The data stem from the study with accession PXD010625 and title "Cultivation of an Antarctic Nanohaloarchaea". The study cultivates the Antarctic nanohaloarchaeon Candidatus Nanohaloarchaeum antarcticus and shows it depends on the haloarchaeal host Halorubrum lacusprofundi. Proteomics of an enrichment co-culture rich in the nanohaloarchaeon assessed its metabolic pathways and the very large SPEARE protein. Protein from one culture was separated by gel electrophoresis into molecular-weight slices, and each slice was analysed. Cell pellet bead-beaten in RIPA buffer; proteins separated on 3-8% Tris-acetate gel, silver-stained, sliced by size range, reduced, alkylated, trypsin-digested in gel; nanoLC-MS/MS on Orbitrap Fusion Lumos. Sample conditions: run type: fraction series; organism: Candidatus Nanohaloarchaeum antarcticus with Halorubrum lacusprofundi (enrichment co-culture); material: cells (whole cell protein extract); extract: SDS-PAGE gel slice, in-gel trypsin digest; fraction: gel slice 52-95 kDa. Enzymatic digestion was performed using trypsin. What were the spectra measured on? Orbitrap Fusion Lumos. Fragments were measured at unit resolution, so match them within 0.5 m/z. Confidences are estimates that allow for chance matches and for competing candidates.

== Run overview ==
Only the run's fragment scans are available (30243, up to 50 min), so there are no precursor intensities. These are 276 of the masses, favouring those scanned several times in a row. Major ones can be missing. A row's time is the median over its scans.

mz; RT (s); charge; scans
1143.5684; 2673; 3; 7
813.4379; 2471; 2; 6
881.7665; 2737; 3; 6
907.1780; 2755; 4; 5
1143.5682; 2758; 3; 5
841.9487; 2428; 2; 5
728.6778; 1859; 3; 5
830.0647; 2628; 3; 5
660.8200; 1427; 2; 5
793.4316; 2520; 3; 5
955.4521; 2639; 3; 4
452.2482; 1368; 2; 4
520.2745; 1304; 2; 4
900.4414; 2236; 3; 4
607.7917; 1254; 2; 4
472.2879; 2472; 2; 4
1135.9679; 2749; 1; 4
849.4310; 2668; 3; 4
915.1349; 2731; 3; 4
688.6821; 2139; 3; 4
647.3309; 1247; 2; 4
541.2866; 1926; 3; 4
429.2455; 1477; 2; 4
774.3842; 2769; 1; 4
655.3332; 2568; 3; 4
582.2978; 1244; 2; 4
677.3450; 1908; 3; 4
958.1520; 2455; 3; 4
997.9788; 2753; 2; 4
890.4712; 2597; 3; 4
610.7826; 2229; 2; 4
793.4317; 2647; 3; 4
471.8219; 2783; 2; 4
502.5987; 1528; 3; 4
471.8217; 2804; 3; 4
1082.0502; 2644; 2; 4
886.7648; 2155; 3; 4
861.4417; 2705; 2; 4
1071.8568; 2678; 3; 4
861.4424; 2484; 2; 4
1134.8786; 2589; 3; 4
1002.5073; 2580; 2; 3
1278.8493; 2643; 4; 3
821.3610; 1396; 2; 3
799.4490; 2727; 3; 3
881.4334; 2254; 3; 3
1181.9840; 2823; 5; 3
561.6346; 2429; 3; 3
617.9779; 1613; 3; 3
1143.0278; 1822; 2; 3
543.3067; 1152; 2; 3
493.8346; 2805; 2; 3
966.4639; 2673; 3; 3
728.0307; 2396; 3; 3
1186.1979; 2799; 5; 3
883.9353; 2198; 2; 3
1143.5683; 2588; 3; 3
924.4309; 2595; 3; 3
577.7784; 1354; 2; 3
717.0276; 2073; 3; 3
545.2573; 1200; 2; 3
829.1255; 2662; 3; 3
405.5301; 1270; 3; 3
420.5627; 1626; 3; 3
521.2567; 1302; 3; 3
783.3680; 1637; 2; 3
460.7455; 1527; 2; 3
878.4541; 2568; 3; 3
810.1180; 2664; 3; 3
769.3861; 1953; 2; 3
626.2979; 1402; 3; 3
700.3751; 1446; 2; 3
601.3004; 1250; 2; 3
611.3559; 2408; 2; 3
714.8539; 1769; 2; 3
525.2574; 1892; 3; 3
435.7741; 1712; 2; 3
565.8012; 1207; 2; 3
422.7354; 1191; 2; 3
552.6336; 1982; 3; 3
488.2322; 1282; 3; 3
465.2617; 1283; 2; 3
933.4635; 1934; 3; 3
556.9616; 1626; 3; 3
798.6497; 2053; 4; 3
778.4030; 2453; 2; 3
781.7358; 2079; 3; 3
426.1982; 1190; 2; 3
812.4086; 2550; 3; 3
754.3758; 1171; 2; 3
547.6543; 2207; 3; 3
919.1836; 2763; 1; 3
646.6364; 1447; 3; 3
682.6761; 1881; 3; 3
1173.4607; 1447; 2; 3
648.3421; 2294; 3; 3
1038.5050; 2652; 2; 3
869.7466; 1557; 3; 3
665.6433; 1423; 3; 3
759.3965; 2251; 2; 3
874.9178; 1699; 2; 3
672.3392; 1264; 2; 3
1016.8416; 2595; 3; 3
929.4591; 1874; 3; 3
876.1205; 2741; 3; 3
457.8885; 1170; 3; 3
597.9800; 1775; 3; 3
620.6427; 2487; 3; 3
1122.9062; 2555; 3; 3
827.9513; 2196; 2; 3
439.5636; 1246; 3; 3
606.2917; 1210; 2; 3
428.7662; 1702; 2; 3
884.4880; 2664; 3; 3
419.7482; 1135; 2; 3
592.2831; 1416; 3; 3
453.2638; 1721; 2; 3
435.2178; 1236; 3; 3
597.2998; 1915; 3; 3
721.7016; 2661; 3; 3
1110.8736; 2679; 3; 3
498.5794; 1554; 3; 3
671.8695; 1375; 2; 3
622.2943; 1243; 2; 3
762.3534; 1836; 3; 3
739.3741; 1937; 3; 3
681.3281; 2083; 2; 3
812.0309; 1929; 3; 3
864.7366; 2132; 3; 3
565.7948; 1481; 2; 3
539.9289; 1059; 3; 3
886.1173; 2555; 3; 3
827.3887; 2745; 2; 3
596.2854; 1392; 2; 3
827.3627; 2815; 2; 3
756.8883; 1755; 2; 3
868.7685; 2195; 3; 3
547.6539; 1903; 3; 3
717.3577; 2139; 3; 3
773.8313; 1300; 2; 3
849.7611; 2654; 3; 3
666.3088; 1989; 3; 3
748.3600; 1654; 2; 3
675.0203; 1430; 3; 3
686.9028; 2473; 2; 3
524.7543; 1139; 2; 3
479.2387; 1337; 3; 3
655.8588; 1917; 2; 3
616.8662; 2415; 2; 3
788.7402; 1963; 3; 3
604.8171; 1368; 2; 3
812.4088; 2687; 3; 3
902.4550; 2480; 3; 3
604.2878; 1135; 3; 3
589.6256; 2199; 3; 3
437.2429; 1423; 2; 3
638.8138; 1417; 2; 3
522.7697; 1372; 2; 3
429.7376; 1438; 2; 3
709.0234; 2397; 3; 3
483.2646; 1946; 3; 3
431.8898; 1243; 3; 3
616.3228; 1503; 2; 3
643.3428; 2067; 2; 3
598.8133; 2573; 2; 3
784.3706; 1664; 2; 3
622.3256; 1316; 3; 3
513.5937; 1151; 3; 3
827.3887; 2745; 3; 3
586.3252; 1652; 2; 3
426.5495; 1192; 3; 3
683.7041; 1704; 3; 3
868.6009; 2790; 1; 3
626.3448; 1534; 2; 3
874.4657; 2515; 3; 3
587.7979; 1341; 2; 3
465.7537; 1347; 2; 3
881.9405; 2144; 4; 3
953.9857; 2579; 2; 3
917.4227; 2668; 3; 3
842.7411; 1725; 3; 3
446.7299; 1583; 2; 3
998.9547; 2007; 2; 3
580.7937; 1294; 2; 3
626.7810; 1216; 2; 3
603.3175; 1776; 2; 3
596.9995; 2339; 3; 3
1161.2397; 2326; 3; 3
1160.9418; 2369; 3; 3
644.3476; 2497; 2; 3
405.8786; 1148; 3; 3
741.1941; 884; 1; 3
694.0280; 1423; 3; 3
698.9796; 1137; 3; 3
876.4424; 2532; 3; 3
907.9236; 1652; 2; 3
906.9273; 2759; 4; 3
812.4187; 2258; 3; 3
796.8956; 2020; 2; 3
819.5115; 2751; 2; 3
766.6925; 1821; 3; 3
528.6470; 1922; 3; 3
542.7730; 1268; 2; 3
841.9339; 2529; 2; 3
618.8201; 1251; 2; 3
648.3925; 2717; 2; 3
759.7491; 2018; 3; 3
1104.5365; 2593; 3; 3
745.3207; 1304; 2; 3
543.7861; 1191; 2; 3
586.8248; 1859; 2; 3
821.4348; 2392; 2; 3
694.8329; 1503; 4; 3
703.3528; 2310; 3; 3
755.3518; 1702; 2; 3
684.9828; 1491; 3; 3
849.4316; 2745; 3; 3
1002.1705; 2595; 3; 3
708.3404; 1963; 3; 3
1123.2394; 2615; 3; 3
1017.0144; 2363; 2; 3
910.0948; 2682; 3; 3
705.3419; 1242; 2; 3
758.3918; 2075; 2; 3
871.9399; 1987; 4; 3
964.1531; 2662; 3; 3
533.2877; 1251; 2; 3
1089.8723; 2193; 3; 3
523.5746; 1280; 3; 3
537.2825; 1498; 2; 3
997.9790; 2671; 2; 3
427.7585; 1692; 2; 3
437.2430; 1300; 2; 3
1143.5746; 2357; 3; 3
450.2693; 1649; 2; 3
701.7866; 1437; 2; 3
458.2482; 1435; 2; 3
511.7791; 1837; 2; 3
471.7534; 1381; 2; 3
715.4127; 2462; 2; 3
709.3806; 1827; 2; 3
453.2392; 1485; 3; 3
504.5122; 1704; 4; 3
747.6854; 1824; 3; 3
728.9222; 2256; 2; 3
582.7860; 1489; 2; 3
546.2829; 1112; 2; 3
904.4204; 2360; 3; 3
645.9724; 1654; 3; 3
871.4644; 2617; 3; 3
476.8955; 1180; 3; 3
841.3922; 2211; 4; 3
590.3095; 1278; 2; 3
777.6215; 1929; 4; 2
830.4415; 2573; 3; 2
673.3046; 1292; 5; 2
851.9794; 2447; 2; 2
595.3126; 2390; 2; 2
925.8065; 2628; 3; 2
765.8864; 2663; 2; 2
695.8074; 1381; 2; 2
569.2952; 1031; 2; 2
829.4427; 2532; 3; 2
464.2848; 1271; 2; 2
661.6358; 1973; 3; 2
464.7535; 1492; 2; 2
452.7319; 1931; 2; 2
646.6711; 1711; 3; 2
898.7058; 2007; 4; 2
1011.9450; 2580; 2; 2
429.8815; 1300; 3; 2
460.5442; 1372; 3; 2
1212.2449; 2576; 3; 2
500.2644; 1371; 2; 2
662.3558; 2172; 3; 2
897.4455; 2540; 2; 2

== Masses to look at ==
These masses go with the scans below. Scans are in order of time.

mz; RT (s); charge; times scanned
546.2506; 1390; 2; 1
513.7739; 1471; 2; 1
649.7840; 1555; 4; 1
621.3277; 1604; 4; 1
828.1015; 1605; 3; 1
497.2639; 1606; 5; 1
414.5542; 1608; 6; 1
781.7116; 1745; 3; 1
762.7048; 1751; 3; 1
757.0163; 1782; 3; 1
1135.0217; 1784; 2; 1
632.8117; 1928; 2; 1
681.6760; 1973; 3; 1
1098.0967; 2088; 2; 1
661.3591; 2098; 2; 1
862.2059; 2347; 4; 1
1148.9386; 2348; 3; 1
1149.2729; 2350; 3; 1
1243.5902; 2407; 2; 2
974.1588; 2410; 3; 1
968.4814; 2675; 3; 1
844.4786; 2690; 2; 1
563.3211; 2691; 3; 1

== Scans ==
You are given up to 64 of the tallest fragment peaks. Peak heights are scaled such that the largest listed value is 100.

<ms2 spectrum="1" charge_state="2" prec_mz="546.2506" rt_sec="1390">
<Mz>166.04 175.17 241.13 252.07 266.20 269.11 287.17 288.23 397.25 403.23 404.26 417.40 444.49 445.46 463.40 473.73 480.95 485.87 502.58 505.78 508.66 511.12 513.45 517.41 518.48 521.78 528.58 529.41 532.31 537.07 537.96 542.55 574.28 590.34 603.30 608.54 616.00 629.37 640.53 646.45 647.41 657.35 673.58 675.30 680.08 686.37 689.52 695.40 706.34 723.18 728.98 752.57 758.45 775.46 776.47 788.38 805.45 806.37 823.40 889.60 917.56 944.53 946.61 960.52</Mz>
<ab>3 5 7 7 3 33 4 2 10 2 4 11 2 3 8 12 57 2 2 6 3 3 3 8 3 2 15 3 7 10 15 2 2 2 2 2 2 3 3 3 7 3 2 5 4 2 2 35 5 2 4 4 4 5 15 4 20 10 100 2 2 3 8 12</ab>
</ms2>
Candidate: MHQYDIER, 99%
Fragment ions: 175.17: y1+; 417.40: y3+; 695.40: y5+; 823.40: y6+; 960.52: y7+; 480.95: y7++; 269.11: b2+; 397.25: b3+; 675.30: b5+; 788.38: b6+; 287.17: y2-NH3+; 805.45: y6-H2O+; 657.35: b5-H2O+; 241.13: a2+; 537.07: p-H2O++

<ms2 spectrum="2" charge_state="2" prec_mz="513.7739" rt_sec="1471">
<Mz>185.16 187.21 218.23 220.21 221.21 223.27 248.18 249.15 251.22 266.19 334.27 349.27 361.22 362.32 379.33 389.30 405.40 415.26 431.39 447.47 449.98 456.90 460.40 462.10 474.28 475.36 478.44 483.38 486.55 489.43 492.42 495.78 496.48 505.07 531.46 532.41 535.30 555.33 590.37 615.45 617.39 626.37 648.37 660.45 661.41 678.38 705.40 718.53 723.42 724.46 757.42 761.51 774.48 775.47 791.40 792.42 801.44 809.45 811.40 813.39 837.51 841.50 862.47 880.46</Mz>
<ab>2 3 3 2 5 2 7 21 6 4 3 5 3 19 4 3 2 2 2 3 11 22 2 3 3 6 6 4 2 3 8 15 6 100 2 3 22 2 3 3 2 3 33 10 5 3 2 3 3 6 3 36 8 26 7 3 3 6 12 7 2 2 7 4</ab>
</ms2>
Candidate: QHILGEMAK, 99%
Fragment ions: 218.23: y2+; 349.27: y3+; 535.30: y5+; 648.37: y6+; 761.51: y7+; 449.98: y8++; 266.19: b2+; 379.33: b3+; 492.42: b4+; 678.38: b6+; 809.45: b7+; 880.46: b8+; 248.18: b2-H2O+; 249.15: b2-NH3+; 361.22: b3-H2O+; 362.32: b3-NH3+; 474.28: b4-H2O+; 475.36: b4-NH3+; 531.46: b5-H2O+; 532.41: b5-NH3+; 660.45: b6-H2O+; 791.40: b7-H2O+; 862.47: b8-H2O+; 505.07: p-H2O++

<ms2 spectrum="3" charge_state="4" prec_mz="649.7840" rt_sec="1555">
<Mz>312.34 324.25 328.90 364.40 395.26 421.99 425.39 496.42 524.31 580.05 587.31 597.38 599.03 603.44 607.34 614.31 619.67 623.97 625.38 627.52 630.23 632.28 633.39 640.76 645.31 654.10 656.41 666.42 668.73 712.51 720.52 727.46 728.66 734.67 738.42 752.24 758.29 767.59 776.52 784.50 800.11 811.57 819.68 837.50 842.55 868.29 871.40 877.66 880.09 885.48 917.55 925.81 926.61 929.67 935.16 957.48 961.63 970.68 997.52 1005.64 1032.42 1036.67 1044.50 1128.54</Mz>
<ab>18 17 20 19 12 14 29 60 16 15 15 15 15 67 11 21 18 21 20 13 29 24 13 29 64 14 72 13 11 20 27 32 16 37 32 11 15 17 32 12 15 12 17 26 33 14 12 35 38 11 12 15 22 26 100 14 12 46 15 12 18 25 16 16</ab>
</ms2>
Candidate: ADHAETLVC[Carbamidomethyl]MHASQSDDAC[Carbamidomethyl]ALHR selected as M+1, 99%
Fragment ions: 312.34: y2+; 425.39: y3+; 496.42: y4+; 656.41: y5+; 328.90: y5++; 727.46: y6+; 364.40: y6++; 842.55: y7+; 957.48: y8+; 1044.50: y9+; 800.11: y14++; 880.09: y15++; 929.67: y16++; 1036.67: y18++; 324.25: b3+; 395.26: b4+; 524.31: b5+; 625.38: b6+; 738.42: b7+; 837.50: b8+; 997.52: b9+; 1128.54: b10+; 712.51: b13++; 776.52: b14++; 877.66: b16++; 935.16: b17++; 970.68: b18++; 607.34: b6-H2O+; 767.59: b14-H2O++; 961.63: b18-H2O++; 597.38: a6+; 734.67: y13++ or y19+++; 645.31: p-H2O++++; 728.66: y6+ isotope

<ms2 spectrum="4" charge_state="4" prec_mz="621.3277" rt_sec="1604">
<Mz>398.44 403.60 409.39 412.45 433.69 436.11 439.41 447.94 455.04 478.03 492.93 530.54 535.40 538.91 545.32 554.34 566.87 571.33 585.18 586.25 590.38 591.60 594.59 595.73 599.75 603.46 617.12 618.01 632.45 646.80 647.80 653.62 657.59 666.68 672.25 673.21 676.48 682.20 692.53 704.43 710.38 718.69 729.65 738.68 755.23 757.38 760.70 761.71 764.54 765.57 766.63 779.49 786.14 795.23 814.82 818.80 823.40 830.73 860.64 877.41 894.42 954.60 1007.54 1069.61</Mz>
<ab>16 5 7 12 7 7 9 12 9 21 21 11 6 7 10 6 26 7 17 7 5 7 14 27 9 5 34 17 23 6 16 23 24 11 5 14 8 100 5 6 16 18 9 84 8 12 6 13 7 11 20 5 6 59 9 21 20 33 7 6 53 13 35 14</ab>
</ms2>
Candidate: SDQHQNLAIIGHVDHGKSTLVGR, 99%
Fragment ions: 545.32: y5+; 632.45: y6+; 409.39: y8++; 954.60: y9+; 478.03: y9++; 1069.61: y10+; 535.40: y10++; 585.18: y11++; 653.62: y12++; 682.20: y13++; 738.68: y14++; 492.93: y14+++; 795.23: y15++; 830.73: y16++; 710.38: b6+; 823.40: b7+; 412.45: b7++; 894.42: b8+; 447.94: b8++; 1007.54: b9+; 877.41: b8-NH3+; 617.12: p-H2O++++

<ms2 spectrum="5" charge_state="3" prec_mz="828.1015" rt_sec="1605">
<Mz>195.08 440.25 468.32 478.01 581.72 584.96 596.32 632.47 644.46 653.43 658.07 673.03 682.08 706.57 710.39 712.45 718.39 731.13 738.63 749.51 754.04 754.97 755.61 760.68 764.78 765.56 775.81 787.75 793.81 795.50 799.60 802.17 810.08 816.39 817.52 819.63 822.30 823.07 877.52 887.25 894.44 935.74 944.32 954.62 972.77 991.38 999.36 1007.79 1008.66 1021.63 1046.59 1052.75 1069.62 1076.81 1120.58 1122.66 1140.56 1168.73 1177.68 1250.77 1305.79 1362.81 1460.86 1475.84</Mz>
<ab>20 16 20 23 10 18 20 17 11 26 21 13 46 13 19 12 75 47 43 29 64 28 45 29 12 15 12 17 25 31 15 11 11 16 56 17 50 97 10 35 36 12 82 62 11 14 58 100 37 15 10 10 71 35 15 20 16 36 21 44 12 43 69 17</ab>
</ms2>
Same neutral mass as scan 4, at another charge and at about the same time. The peaks in common include scan 4's y6+, y9+, y9++, y10+, y11++, y12++, y13++ and y14++.
Candidate: SDQHQNLAIIGHVDHGKSTLVGR, 99%
Fragment ions: 632.47: y6+; 817.52: y8+; 954.62: y9+; 478.01: y9++; 1069.62: y10+; 1168.73: y11+; 584.96: y11++; 1305.79: y12+; 653.43: y12++; 1362.81: y13+; 682.08: y13++; 1475.84: y14+; 738.63: y14++; 887.25: y17++; 944.32: y18++; 1140.56: y21++; 468.32: b4+; 596.32: b5+; 710.39: b6+; 894.44: b8+; 1120.58: b10+; 1177.68: b11+; 658.07: b12++; 644.46: y12-H2O++; 877.52: b8-NH3+; 440.25: a4+; 718.39: y20+++ or b20+++; 1076.81: y20++ or b20++; 822.30: p-H2O+++

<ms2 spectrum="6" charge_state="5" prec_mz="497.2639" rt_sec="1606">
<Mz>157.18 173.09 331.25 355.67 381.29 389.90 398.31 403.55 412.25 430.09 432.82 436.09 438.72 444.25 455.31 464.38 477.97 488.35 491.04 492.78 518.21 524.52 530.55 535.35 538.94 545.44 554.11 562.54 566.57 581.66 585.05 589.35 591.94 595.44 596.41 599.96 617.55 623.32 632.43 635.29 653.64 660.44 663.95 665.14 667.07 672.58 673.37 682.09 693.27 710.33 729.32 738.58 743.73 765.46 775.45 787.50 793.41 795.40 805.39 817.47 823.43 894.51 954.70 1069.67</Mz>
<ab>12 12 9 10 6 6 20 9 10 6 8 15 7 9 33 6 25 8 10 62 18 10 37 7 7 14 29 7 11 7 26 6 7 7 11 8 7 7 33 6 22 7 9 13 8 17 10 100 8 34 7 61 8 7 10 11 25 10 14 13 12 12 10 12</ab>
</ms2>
Same neutral mass as scan 5, at another charge and at about the same time. The peaks in common include that scan's y8+, y9+, y9++, y10+, y11++, y12++, y13++ and y14++.
Candidate: SDQHQNLAIIGHVDHGKSTLVGR, 99%
Fragment ions: 331.25: y3+; 444.25: y4+; 545.44: y5+; 632.43: y6+; 817.47: y8+; 954.70: y9+; 477.97: y9++; 1069.67: y10+; 535.35: y10++; 585.05: y11++; 653.64: y12++; 436.09: y12+++; 682.09: y13++; 455.31: y13+++; 738.58: y14++; 492.78: y14+++; 530.55: y15+++; 554.11: y16+++; 591.94: y17+++; 596.41: b5+; 710.33: b6+; 355.67: b6++; 823.43: b7+; 412.25: b7++; 894.51: b8+; 589.35: b11++; 157.18: y1-H2O+; 693.27: b6-NH3+; 805.39: b7-H2O+; 795.40: a7+ or y15++

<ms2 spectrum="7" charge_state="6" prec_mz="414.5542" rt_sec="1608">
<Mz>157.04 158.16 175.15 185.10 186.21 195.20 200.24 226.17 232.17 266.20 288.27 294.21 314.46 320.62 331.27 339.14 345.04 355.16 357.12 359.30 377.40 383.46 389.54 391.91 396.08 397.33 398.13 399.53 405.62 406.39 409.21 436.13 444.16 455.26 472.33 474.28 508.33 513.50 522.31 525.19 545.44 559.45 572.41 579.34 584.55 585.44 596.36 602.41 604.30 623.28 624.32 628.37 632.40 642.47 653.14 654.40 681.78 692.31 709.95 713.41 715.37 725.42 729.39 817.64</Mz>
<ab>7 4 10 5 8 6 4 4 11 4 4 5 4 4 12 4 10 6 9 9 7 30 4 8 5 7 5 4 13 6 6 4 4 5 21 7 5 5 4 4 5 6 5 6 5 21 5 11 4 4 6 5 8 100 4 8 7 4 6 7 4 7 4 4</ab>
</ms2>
The same neutral mass as scan 6, in a different charge state and at about the same time. The peaks in common include that scan's b5+, y3+, y5+ and y6+.
Candidate: SDQHQNLAIIGHVDHGKSTLVGR, 99%
Fragment ions: 175.15: y1+; 232.17: y2+; 331.27: y3+; 545.44: y5+; 632.40: y6+; 596.36: b5+; 472.33: b13+++; 185.10: b2-H2O+; 692.31: b6-H2O+

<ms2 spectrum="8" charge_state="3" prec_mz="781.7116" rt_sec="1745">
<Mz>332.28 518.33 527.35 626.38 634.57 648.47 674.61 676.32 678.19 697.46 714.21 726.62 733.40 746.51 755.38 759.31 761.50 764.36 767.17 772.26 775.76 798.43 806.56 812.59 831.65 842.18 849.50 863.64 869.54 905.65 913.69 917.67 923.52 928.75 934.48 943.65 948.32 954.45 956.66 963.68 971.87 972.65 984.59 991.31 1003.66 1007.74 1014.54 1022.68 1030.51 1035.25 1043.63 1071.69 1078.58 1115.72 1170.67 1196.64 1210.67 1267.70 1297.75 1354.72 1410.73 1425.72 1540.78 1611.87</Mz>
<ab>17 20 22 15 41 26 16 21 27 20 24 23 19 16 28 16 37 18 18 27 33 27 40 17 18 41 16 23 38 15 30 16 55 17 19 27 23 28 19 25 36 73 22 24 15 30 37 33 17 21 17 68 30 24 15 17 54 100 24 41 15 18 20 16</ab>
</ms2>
Candidate: GIETPYAADASPVSDATAVH[Carbamidomethyl]GTR, 70%
Fragment ions: 527.35: y4+; 626.38: y5+; 697.46: y6+; 798.43: y7+; 869.54: y8+; 984.59: y9+; 1071.69: y10+; 1170.67: y11+; 1267.70: y12+; 634.57: y12++; 1354.72: y13+; 678.19: y13++; 1425.72: y14+; 1540.78: y15+; 1611.87: y16+; 806.56: y16++; 842.18: y17++; 923.52: y18++; 971.87: y19++; 648.47: y19+++; 1022.68: y20++; 764.36: b16-H2O++; 775.76: p-H2O+++

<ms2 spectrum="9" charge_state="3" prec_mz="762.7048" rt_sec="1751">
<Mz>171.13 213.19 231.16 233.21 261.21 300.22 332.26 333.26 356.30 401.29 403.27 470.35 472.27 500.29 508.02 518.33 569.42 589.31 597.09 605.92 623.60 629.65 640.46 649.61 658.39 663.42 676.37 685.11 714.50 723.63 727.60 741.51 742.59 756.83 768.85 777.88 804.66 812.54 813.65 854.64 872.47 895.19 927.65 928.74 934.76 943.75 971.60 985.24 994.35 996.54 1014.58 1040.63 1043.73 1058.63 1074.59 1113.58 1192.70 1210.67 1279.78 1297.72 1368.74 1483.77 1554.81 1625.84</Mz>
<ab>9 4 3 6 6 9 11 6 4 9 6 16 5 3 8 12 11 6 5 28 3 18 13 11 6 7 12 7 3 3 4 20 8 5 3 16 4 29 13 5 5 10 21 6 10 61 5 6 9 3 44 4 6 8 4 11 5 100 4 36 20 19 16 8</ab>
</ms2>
Candidate: GIETPYAADASPVSDATAVHGTR, 99%
Fragment ions: 470.35: y4+; 569.42: y5+; 640.46: y6+; 741.51: y7+; 812.54: y8+; 927.65: y9+; 1014.58: y10+; 508.02: y10++; 1113.58: y11+; 1210.67: y12+; 605.92: y12++; 1297.72: y13+; 649.61: y13++; 1368.74: y14+; 685.11: y14++; 1483.77: y15+; 1554.81: y16+; 777.88: y16++; 1625.84: y17+; 895.19: y18++; 943.75: y19++; 629.65: y19+++; 994.35: y20++; 1058.63: y21++; 171.13: b2+; 300.22: b3+; 401.29: b4+; 996.54: y10-H2O+; 1192.70: y12-H2O+; 1279.78: y13-H2O+; 804.66: y17-H2O++; 934.76: y19-H2O++; 985.24: y20-H2O++; 714.50: b7-H2O+; 971.60: b10-H2O+; 756.83: p-H2O+++; 928.74: y9+ isotope

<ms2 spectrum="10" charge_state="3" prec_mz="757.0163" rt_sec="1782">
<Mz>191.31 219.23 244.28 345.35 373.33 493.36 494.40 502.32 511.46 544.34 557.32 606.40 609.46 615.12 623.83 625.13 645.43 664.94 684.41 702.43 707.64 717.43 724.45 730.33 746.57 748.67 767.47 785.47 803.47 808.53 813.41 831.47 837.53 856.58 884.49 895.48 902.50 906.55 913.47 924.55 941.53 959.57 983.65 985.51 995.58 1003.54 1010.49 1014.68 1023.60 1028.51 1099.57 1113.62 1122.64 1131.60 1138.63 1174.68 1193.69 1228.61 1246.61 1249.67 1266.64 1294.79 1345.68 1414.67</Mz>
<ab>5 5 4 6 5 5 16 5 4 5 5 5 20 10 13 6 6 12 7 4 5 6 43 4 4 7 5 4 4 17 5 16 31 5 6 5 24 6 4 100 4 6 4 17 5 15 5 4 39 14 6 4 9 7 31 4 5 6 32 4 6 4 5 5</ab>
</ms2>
Candidate: FASTHTGEATQN[Deamidated]VSLDDYVGR, 99%
Fragment ions: 494.40: y4+; 609.46: y5+; 724.45: y6+; 837.53: y7+; 924.55: y8+; 1023.60: y9+; 1138.63: y10+; 1266.64: y11+; 219.23: b2+; 544.34: b5+; 645.43: b6+; 702.43: b7+; 831.47: b8+; 902.50: b9+; 1003.54: b10+; 502.32: b10++; 1131.60: b11+; 1246.61: b12+; 623.83: b12++; 1345.68: b13+; 906.55: y8-H2O+; 1249.67: y11-NH3+; 884.49: b9-H2O+; 985.51: b10-H2O+; 493.36: b10-H2O++; 1113.62: b11-H2O+; 557.32: b11-H2O++; 1228.61: b12-H2O+; 615.12: b12-H2O++; 191.31: a2+; 803.47: a8+

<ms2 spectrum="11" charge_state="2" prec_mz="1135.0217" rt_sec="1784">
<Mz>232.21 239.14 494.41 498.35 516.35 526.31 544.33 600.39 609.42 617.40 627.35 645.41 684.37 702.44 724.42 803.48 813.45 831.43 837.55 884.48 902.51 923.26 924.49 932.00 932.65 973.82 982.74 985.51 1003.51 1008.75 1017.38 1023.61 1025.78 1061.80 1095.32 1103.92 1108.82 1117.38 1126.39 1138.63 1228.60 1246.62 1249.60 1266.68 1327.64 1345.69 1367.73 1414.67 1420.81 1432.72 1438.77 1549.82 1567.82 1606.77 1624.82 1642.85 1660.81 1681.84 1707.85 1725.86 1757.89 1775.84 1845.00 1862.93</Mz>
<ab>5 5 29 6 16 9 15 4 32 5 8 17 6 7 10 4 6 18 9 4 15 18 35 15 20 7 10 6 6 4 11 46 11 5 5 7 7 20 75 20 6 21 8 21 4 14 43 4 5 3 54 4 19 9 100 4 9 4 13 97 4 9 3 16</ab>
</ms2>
The same neutral mass as scan 10, at another charge and at about the same time. The peaks in common include that scan's y4+, y5+, y6+, y7+, y8+, y9+, y10+ and y11+.
Candidate: FASTHTGEATQN[Deamidated]VSLDDYVGR, 99%
Fragment ions: 232.21: y2+; 494.41: y4+; 609.42: y5+; 724.42: y6+; 837.55: y7+; 924.49: y8+; 1023.61: y9+; 1138.63: y10+; 1266.68: y11+; 1367.73: y12+; 1438.77: y13+; 1567.82: y14+; 1624.82: y15+; 1725.86: y16+; 1862.93: y17+; 932.00: y17++; 982.74: y18++; 1061.80: y20++; 544.33: b5+; 645.41: b6+; 702.44: b7+; 831.43: b8+; 902.51: b9+; 1003.51: b10+; 1246.62: b12+; 1345.69: b13+; 1432.72: b14+; 1660.81: b16+; 1775.84: b17+; 1249.60: y11-NH3+; 1420.81: y13-H2O+; 1549.82: y14-H2O+; 1606.77: y15-H2O+; 1707.85: y16-H2O+; 1845.00: y17-H2O+; 923.26: y17-H2O++; 526.31: b5-H2O+; 627.35: b6-H2O+; 813.45: b8-H2O+; 884.48: b9-H2O+; 985.51: b10-H2O+; 1228.60: b12-H2O+; 1327.64: b13-H2O+; 1414.67: b14-H2O+; 1642.85: b16-H2O+; 1757.89: b17-H2O+; 516.35: a5+; 617.40: a6+; 803.48: a8+; 1126.39: p-H2O++

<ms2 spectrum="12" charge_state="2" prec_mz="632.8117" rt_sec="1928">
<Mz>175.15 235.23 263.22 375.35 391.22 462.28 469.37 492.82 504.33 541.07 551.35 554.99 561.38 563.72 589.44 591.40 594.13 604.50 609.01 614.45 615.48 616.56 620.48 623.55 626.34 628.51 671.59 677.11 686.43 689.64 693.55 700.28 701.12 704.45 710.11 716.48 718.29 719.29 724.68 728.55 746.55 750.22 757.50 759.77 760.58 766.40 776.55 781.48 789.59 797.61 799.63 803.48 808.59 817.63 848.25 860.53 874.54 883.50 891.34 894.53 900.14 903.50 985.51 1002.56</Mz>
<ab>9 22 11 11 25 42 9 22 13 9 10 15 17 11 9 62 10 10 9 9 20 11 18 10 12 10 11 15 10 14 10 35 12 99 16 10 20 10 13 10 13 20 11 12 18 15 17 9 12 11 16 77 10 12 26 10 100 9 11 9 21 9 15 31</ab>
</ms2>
Candidate: DFQAVISEEAR, 99%
Fragment ions: 175.15: y1+; 375.35: y3+; 504.33: y4+; 591.40: y5+; 704.45: y6+; 803.48: y7+; 874.54: y8+; 1002.56: y9+; 263.22: b2+; 391.22: b3+; 462.28: b4+; 561.38: b5+; 686.43: y6-H2O+; 235.23: a2+

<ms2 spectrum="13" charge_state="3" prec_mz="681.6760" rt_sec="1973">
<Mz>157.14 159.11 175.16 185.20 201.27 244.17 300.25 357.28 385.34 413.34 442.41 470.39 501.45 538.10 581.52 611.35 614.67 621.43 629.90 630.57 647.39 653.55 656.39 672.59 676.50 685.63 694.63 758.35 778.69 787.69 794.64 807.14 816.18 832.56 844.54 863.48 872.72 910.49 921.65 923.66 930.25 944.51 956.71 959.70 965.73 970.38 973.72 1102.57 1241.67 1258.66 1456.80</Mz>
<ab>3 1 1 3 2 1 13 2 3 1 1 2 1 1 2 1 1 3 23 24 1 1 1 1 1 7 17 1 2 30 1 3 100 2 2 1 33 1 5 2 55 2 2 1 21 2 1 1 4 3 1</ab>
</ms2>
Candidate: LADLGWEPSIESDEAVRR, 99%
Fragment ions: 630.57: y5+; 1258.66: y11+; 629.90: y11++; 694.63: y12++; 787.69: y13++; 816.18: y14++; 872.72: y15++; 930.25: y16++; 965.73: y17++; 185.20: b2+; 300.25: b3+; 470.39: b5+; 1241.67: y11-NH3+; 685.63: y12-H2O++; 807.14: y14-H2O++; 385.34: a4+

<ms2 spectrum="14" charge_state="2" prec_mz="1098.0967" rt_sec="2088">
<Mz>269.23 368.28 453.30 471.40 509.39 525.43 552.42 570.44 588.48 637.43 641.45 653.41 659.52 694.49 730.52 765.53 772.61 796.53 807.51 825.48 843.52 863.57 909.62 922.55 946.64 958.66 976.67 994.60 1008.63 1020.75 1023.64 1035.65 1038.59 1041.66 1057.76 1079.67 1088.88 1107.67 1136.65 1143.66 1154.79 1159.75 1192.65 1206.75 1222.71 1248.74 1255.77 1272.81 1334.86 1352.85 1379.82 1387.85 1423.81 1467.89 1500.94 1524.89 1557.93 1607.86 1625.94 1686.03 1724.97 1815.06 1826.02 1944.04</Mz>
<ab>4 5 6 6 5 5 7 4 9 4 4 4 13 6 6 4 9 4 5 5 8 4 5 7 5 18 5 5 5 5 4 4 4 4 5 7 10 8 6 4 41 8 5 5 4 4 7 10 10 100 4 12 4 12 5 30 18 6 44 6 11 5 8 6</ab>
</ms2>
Candidate: HLEEKGIDINVSEPIVVFR selected as M+1, 99%
Fragment ions: 730.52: y6+; 946.64: y8+; 1159.75: y10+; 1272.81: y11+; 1387.85: y12+; 1500.94: y13+; 1557.93: y14+; 1686.03: y15+; 843.52: y15++; 1815.06: y16+; 1944.04: y17+; 509.39: b4+; 637.43: b5+; 807.51: b7+; 922.55: b8+; 1035.65: b9+; 1248.74: b11+; 1255.77: y11-NH3+; 659.52: b12-H2O++; 772.61: b14-H2O++; 1088.88: p-H2O++

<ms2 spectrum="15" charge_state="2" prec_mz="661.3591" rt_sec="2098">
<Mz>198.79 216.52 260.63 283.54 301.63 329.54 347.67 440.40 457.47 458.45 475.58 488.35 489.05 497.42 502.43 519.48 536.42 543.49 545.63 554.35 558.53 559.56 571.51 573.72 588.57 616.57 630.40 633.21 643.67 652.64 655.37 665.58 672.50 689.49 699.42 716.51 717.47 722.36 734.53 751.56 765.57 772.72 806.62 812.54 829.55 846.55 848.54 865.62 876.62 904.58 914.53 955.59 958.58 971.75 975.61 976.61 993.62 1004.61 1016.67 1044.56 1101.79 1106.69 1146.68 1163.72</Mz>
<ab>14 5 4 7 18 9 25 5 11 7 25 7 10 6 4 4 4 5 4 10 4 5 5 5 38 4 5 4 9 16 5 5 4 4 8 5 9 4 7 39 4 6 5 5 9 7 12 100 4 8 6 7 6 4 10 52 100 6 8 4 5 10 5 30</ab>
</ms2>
Candidate: GTGLQNYLQSLK, 99%
Fragment ions: 475.58: y4+; 588.57: y5+; 751.56: y6+; 865.62: y7+; 993.62: y8+; 497.42: y8++; 1106.69: y9+; 1163.72: y10+; 457.47: b5+; 975.61: b9+; 848.54: y7-NH3+; 976.61: y8-NH3+; 1146.68: y10-NH3+; 440.40: b5-NH3+; 716.51: b7-H2O+; 717.47: b7-NH3+; 829.55: b8-H2O+; 958.58: b9-NH3+; 1044.56: b10-H2O+; 329.54: b4+ or y3-H2O+; 652.64: p-H2O++

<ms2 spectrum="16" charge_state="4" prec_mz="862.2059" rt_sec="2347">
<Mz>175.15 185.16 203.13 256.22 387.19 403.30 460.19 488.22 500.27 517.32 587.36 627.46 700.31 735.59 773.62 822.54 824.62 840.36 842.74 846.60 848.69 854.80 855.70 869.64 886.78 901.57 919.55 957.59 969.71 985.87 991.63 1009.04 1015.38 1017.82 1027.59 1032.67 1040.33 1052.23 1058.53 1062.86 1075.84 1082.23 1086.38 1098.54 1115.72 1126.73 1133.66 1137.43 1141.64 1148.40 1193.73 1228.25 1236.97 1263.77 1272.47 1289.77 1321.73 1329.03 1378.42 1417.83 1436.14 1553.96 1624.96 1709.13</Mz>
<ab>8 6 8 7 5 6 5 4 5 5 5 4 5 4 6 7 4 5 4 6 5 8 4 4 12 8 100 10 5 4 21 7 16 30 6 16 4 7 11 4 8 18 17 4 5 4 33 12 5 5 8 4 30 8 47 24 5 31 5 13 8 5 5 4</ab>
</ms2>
Candidate: TTAEATDVIASLTHPVEYKQGVTLPSFAGLTAR selected as M+1, 98%
Fragment ions: 517.32: y5+; 735.59: y7+; 822.54: y8+; 919.55: y9+; 1032.67: y10+; 1133.66: y11+; 1289.77: y13+; 1417.83: y14+; 773.62: y15++; 1709.13: y16+; 1017.82: y19++; 1086.38: y20++; 1236.97: y23++; 1272.47: y24++; 1329.03: y25++; 1378.42: y26++; 957.59: y27+++; 991.63: y28+++; 203.13: b2+; 403.30: b4+; 500.27: y5-NH3+; 901.57: y9-H2O+; 1115.72: y11-H2O+; 185.16: b2-H2O+; 256.22: b3-H2O+

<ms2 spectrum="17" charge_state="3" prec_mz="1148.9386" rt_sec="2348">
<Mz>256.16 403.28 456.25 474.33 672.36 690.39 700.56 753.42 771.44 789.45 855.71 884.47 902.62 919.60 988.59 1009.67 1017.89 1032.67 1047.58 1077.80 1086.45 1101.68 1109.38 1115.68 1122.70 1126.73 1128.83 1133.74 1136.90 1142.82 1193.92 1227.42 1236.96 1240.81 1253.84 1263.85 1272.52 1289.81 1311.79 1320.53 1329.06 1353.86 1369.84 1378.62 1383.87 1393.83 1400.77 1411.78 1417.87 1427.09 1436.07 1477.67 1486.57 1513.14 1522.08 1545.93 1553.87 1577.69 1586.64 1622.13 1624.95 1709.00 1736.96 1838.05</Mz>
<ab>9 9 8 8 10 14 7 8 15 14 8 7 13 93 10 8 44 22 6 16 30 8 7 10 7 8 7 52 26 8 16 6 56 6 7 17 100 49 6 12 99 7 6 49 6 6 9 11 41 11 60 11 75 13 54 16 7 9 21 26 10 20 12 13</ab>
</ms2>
Candidate: TTAEATDVIASLTHPVEYKQGVTLPSFAGLTAR, 99%
Fragment ions: 919.60: y9+; 1032.67: y10+; 1133.74: y11+; 1289.81: y13+; 1417.87: y14+; 1545.93: y15+; 1709.00: y16+; 1838.05: y17+; 1017.89: y19++; 1086.45: y20++; 1136.90: y21++; 1236.96: y23++; 1272.52: y24++; 1329.06: y25++; 1378.62: y26++; 1436.07: y27++; 1486.57: y28++; 1522.08: y29++; 1586.64: y30++; 1622.13: y31++; 403.28: b4+; 474.33: b5+; 690.39: b7+; 789.45: b8+; 902.62: b9+; 1411.78: b14+; 1736.96: b17+; 1263.85: b24++; 1400.77: y14-NH3+; 1427.09: y27-H2O++; 256.16: b3-H2O+; 456.25: b5-H2O+; 672.36: b7-H2O+; 771.44: b8-H2O+; 884.47: b9-H2O+; 1393.83: b14-H2O+; 1383.87: a14+; 1115.68: y11-H2O+ or y32+++

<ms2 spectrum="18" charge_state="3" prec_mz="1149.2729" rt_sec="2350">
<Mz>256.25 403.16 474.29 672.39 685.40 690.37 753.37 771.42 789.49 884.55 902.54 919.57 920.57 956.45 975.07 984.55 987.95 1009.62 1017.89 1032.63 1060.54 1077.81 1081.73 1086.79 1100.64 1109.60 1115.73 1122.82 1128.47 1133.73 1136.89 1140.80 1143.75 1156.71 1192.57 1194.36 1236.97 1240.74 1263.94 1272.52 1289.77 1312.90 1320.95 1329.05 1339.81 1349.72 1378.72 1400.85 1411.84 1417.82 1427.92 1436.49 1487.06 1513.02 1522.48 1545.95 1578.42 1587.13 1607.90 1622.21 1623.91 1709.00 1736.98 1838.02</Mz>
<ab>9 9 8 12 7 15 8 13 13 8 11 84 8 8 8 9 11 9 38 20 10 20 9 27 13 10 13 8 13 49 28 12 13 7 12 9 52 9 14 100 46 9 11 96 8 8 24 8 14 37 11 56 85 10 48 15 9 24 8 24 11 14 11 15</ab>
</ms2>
Candidate: TTAEATDVIASLTHPVEYKQGVTLPSFAGLTAR selected as M+1, 98%
Fragment ions: 919.57: y9+; 1032.63: y10+; 1133.73: y11+; 1289.77: y13+; 1417.82: y14+; 1545.95: y15+; 1709.00: y16+; 1838.02: y17+; 1017.89: y19++; 1136.89: y21++; 1236.97: y23++; 1272.52: y24++; 1329.05: y25++; 1378.72: y26++; 1622.21: y31++; 1081.73: y31+++; 403.16: b4+; 474.29: b5+; 690.37: b7+; 789.49: b8+; 902.54: b9+; 1060.54: b11+; 1411.84: b14+; 1607.90: b16+; 1736.98: b17+; 1156.71: b22++; 1263.94: b24++; 1115.73: y11-H2O+; 1400.85: y14-NH3+; 1513.02: y29-H2O++; 256.25: b3-H2O+; 672.39: b7-H2O+; 771.42: b8-H2O+; 884.55: b9-H2O+; 956.45: b10-NH3+; 920.57: y9+ isotope

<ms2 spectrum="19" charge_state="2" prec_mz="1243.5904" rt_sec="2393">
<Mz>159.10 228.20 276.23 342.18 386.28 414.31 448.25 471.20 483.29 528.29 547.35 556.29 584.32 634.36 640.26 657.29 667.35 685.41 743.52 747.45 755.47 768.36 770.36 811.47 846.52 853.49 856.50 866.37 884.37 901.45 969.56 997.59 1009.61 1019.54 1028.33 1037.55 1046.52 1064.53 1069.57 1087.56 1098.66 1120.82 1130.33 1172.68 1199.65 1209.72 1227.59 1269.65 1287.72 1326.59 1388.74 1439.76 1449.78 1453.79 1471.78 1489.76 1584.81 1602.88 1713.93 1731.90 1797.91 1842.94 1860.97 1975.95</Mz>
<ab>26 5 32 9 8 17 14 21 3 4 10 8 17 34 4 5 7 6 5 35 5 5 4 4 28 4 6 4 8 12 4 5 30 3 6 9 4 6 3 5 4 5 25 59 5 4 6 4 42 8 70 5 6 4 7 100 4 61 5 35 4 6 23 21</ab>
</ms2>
Candidate: AGVWPDEELTTDYYVLSVGDTR, 99%
Fragment ions: 276.23: y2+; 448.25: y4+; 547.35: y5+; 634.36: y6+; 747.45: y7+; 846.52: y8+; 1009.61: y9+; 1172.68: y10+; 1287.72: y11+; 1388.74: y12+; 1489.76: y13+; 1602.88: y14+; 1731.90: y15+; 1860.97: y16+; 1975.95: y17+; 1130.33: y19++; 228.20: b3+; 414.31: b4+; 755.47: b7+; 884.37: b8+; 997.59: b9+; 1098.66: b10+; 1199.65: b11+; 1269.65: y11-H2O+; 1471.78: y13-H2O+; 1584.81: y14-H2O+; 1713.93: y15-H2O+; 1842.94: y16-H2O+; 866.37: b8-H2O+; 386.28: a4+; 483.29: a5+; 856.50: a8+; 969.56: a9+; 1449.78: a13+; 159.10: imm(W)

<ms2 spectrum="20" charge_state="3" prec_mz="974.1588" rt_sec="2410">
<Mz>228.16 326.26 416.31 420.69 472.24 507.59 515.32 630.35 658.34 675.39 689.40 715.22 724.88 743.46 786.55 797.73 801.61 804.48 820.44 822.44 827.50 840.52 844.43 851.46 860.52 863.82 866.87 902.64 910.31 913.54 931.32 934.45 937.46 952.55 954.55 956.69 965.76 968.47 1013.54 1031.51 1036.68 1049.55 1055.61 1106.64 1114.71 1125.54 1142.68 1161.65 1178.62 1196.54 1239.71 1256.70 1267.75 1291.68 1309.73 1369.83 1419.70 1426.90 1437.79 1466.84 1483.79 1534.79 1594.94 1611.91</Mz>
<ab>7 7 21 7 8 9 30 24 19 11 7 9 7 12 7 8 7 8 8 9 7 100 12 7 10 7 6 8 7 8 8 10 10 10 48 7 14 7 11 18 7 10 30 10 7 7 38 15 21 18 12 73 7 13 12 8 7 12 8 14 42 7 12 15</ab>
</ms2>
Candidate: QVFNWGESTFIQGGINSTNPIDVGAIR, 99%
Fragment ions: 416.31: y4+; 515.32: y5+; 630.35: y6+; 743.46: y7+; 840.52: y8+; 420.69: y8++; 954.55: y9+; 1055.61: y10+; 1142.68: y11+; 1256.70: y12+; 1369.83: y13+; 1426.90: y14+; 1483.79: y15+; 1611.91: y16+; 228.16: b2+; 675.39: b5+; 1049.55: b9+; 1196.54: b10+; 1309.73: b11+; 1437.79: b12+; 822.44: y8-H2O+; 937.46: y9-NH3+; 1125.54: y11-NH3+; 1239.71: y12-NH3+; 1114.71: y22-H2O++; 472.24: b4-NH3+; 658.34: b5-NH3+; 844.43: b7-NH3+; 931.32: b8-NH3+; 1031.51: b9-H2O+; 1178.62: b10-H2O+; 1291.68: b11-H2O+; 1419.70: b12-H2O+; 1534.79: b14-NH3+; 968.47: p-H2O+++

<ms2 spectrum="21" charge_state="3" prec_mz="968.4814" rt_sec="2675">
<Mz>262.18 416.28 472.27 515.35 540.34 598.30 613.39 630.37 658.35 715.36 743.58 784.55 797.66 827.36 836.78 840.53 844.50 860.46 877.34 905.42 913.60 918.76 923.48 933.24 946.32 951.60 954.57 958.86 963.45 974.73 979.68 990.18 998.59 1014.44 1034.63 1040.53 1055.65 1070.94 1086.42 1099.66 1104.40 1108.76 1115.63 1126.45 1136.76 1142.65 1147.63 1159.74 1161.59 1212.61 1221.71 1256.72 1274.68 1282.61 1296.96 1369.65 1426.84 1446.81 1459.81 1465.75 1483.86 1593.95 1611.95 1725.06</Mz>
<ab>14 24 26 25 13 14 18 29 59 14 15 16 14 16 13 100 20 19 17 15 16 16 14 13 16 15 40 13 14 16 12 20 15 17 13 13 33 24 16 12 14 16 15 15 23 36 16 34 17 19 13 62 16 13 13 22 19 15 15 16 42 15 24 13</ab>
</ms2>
Against scan 20, the neutral mass is about 17.03 Da lighter. Shared peaks include that scan's y9+, y10+, y11+, y12+, y13+, y14+, y15+ and y16+. Shifted by that mass: scan 20's b5+ to 658.35.
Candidate: [Gln->pyro-Glu]-QVFNWGESTFIQGGINSTNPIDVGAIR, 99%
Fragment ions: 416.28: y4+; 515.35: y5+; 630.37: y6+; 743.58: y7+; 840.53: y8+; 954.57: y9+; 1055.65: y10+; 1142.65: y11+; 1256.72: y12+; 1369.65: y13+; 1426.84: y14+; 1483.86: y15+; 1611.95: y16+; 1725.06: y17+; 472.27: b4+; 658.35: b5+; 715.36: b6+; 844.50: b7+; 613.39: y6-NH3+; 797.66: y16-H2O++; 827.36: b7-NH3+; 1014.44: b9-H2O+; 1161.59: b10-H2O+; 1274.68: b11-H2O+

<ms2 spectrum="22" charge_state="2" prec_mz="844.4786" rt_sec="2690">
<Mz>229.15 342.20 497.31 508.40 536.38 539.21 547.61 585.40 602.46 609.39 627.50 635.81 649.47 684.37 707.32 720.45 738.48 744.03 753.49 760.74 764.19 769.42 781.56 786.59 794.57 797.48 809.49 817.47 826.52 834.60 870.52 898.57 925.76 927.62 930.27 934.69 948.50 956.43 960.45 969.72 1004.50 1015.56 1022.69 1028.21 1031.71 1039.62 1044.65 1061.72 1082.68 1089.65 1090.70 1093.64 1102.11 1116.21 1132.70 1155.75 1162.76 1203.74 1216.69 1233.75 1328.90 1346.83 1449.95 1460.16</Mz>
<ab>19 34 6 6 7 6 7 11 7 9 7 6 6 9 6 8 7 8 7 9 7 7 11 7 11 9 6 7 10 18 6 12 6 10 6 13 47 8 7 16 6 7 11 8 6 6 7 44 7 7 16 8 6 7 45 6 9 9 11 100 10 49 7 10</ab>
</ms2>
Candidate: NNLLTALNNAIFTLR, 99%
Fragment ions: 536.38: y4+; 649.47: y5+; 720.45: y6+; 834.60: y7+; 948.50: y8+; 1061.72: y9+; 1132.70: y10+; 1233.75: y11+; 1346.83: y12+; 229.15: b2+; 342.20: b3+; 627.50: b6+; 1039.62: b10+; 817.47: y7-NH3+; 1044.65: y9-NH3+; 1216.69: y11-NH3+; 1328.90: y12-H2O+; 539.21: b5-NH3+; 609.39: b6-H2O+; 1022.69: b10-NH3+; 826.52: a8+

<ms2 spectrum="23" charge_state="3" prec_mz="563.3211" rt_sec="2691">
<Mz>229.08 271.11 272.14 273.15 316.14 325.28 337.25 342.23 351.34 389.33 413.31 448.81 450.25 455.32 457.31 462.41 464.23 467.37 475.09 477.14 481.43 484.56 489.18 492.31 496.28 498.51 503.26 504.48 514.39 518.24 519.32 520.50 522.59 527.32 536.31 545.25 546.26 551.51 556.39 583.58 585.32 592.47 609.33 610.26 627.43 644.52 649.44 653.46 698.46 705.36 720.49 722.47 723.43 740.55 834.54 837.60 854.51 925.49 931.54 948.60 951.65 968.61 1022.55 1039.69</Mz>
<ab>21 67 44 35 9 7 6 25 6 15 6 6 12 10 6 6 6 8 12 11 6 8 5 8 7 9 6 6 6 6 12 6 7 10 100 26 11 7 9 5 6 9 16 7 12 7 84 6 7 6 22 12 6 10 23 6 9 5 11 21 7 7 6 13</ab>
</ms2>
Same neutral mass as scan 22, at another charge and at about the same time. The peaks in common include scan 22's b3+, b6+, b10+, y4+, y5+, y6+, y7+ and y8+.
Candidate: NNLLTALNNAIFTLR, 99%
Fragment ions: 389.33: y3+; 536.31: y4+; 649.44: y5+; 720.49: y6+; 834.54: y7+; 948.60: y8+; 475.09: y8++; 229.08: b2+; 342.23: b3+; 455.32: b4+; 556.39: b5+; 627.43: b6+; 740.55: b7+; 854.51: b8+; 968.61: b9+; 1039.69: b10+; 519.32: y4-NH3+; 931.54: y8-NH3+; 722.47: b7-H2O+; 1022.55: b10-NH3+

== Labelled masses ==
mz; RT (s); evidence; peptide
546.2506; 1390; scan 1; MHQYDIER
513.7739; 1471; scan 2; QHILGEMAK
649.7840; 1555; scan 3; ADHAETLVC[Carbamidomethyl]MHASQSDDAC[Carbamidomethyl]ALHR selected as M+1
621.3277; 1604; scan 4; SDQHQNLAIIGHVDHGKSTLVGR
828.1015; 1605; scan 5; SDQHQNLAIIGHVDHGKSTLVGR
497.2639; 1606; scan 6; SDQHQNLAIIGHVDHGKSTLVGR
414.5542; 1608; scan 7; SDQHQNLAIIGHVDHGKSTLVGR
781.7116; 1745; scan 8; GIETPYAADASPVSDATAVH[Carbamidomethyl]GTR (uncertain)
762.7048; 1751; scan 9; GIETPYAADASPVSDATAVHGTR
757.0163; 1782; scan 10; FASTHTGEATQN[Deamidated]VSLDDYVGR
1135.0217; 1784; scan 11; FASTHTGEATQN[Deamidated]VSLDDYVGR
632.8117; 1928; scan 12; DFQAVISEEAR
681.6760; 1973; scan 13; LADLGWEPSIESDEAVRR
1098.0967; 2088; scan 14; HLEEKGIDINVSEPIVVFR selected as M+1
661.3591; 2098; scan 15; GTGLQNYLQSLK
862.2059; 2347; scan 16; TTAEATDVIASLTHPVEYKQGVTLPSFAGLTAR selected as M+1
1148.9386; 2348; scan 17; TTAEATDVIASLTHPVEYKQGVTLPSFAGLTAR
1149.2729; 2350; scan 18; TTAEATDVIASLTHPVEYKQGVTLPSFAGLTAR selected as M+1
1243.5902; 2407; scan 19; AGVWPDEELTTDYYVLSVGDTR
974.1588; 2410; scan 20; QVFNWGESTFIQGGINSTNPIDVGAIR
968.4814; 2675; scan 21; [Gln->pyro-Glu]-QVFNWGESTFIQGGINSTNPIDVGAIR
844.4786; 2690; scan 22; NNLLTALNNAIFTLR
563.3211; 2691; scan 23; NNLLTALNNAIFTLR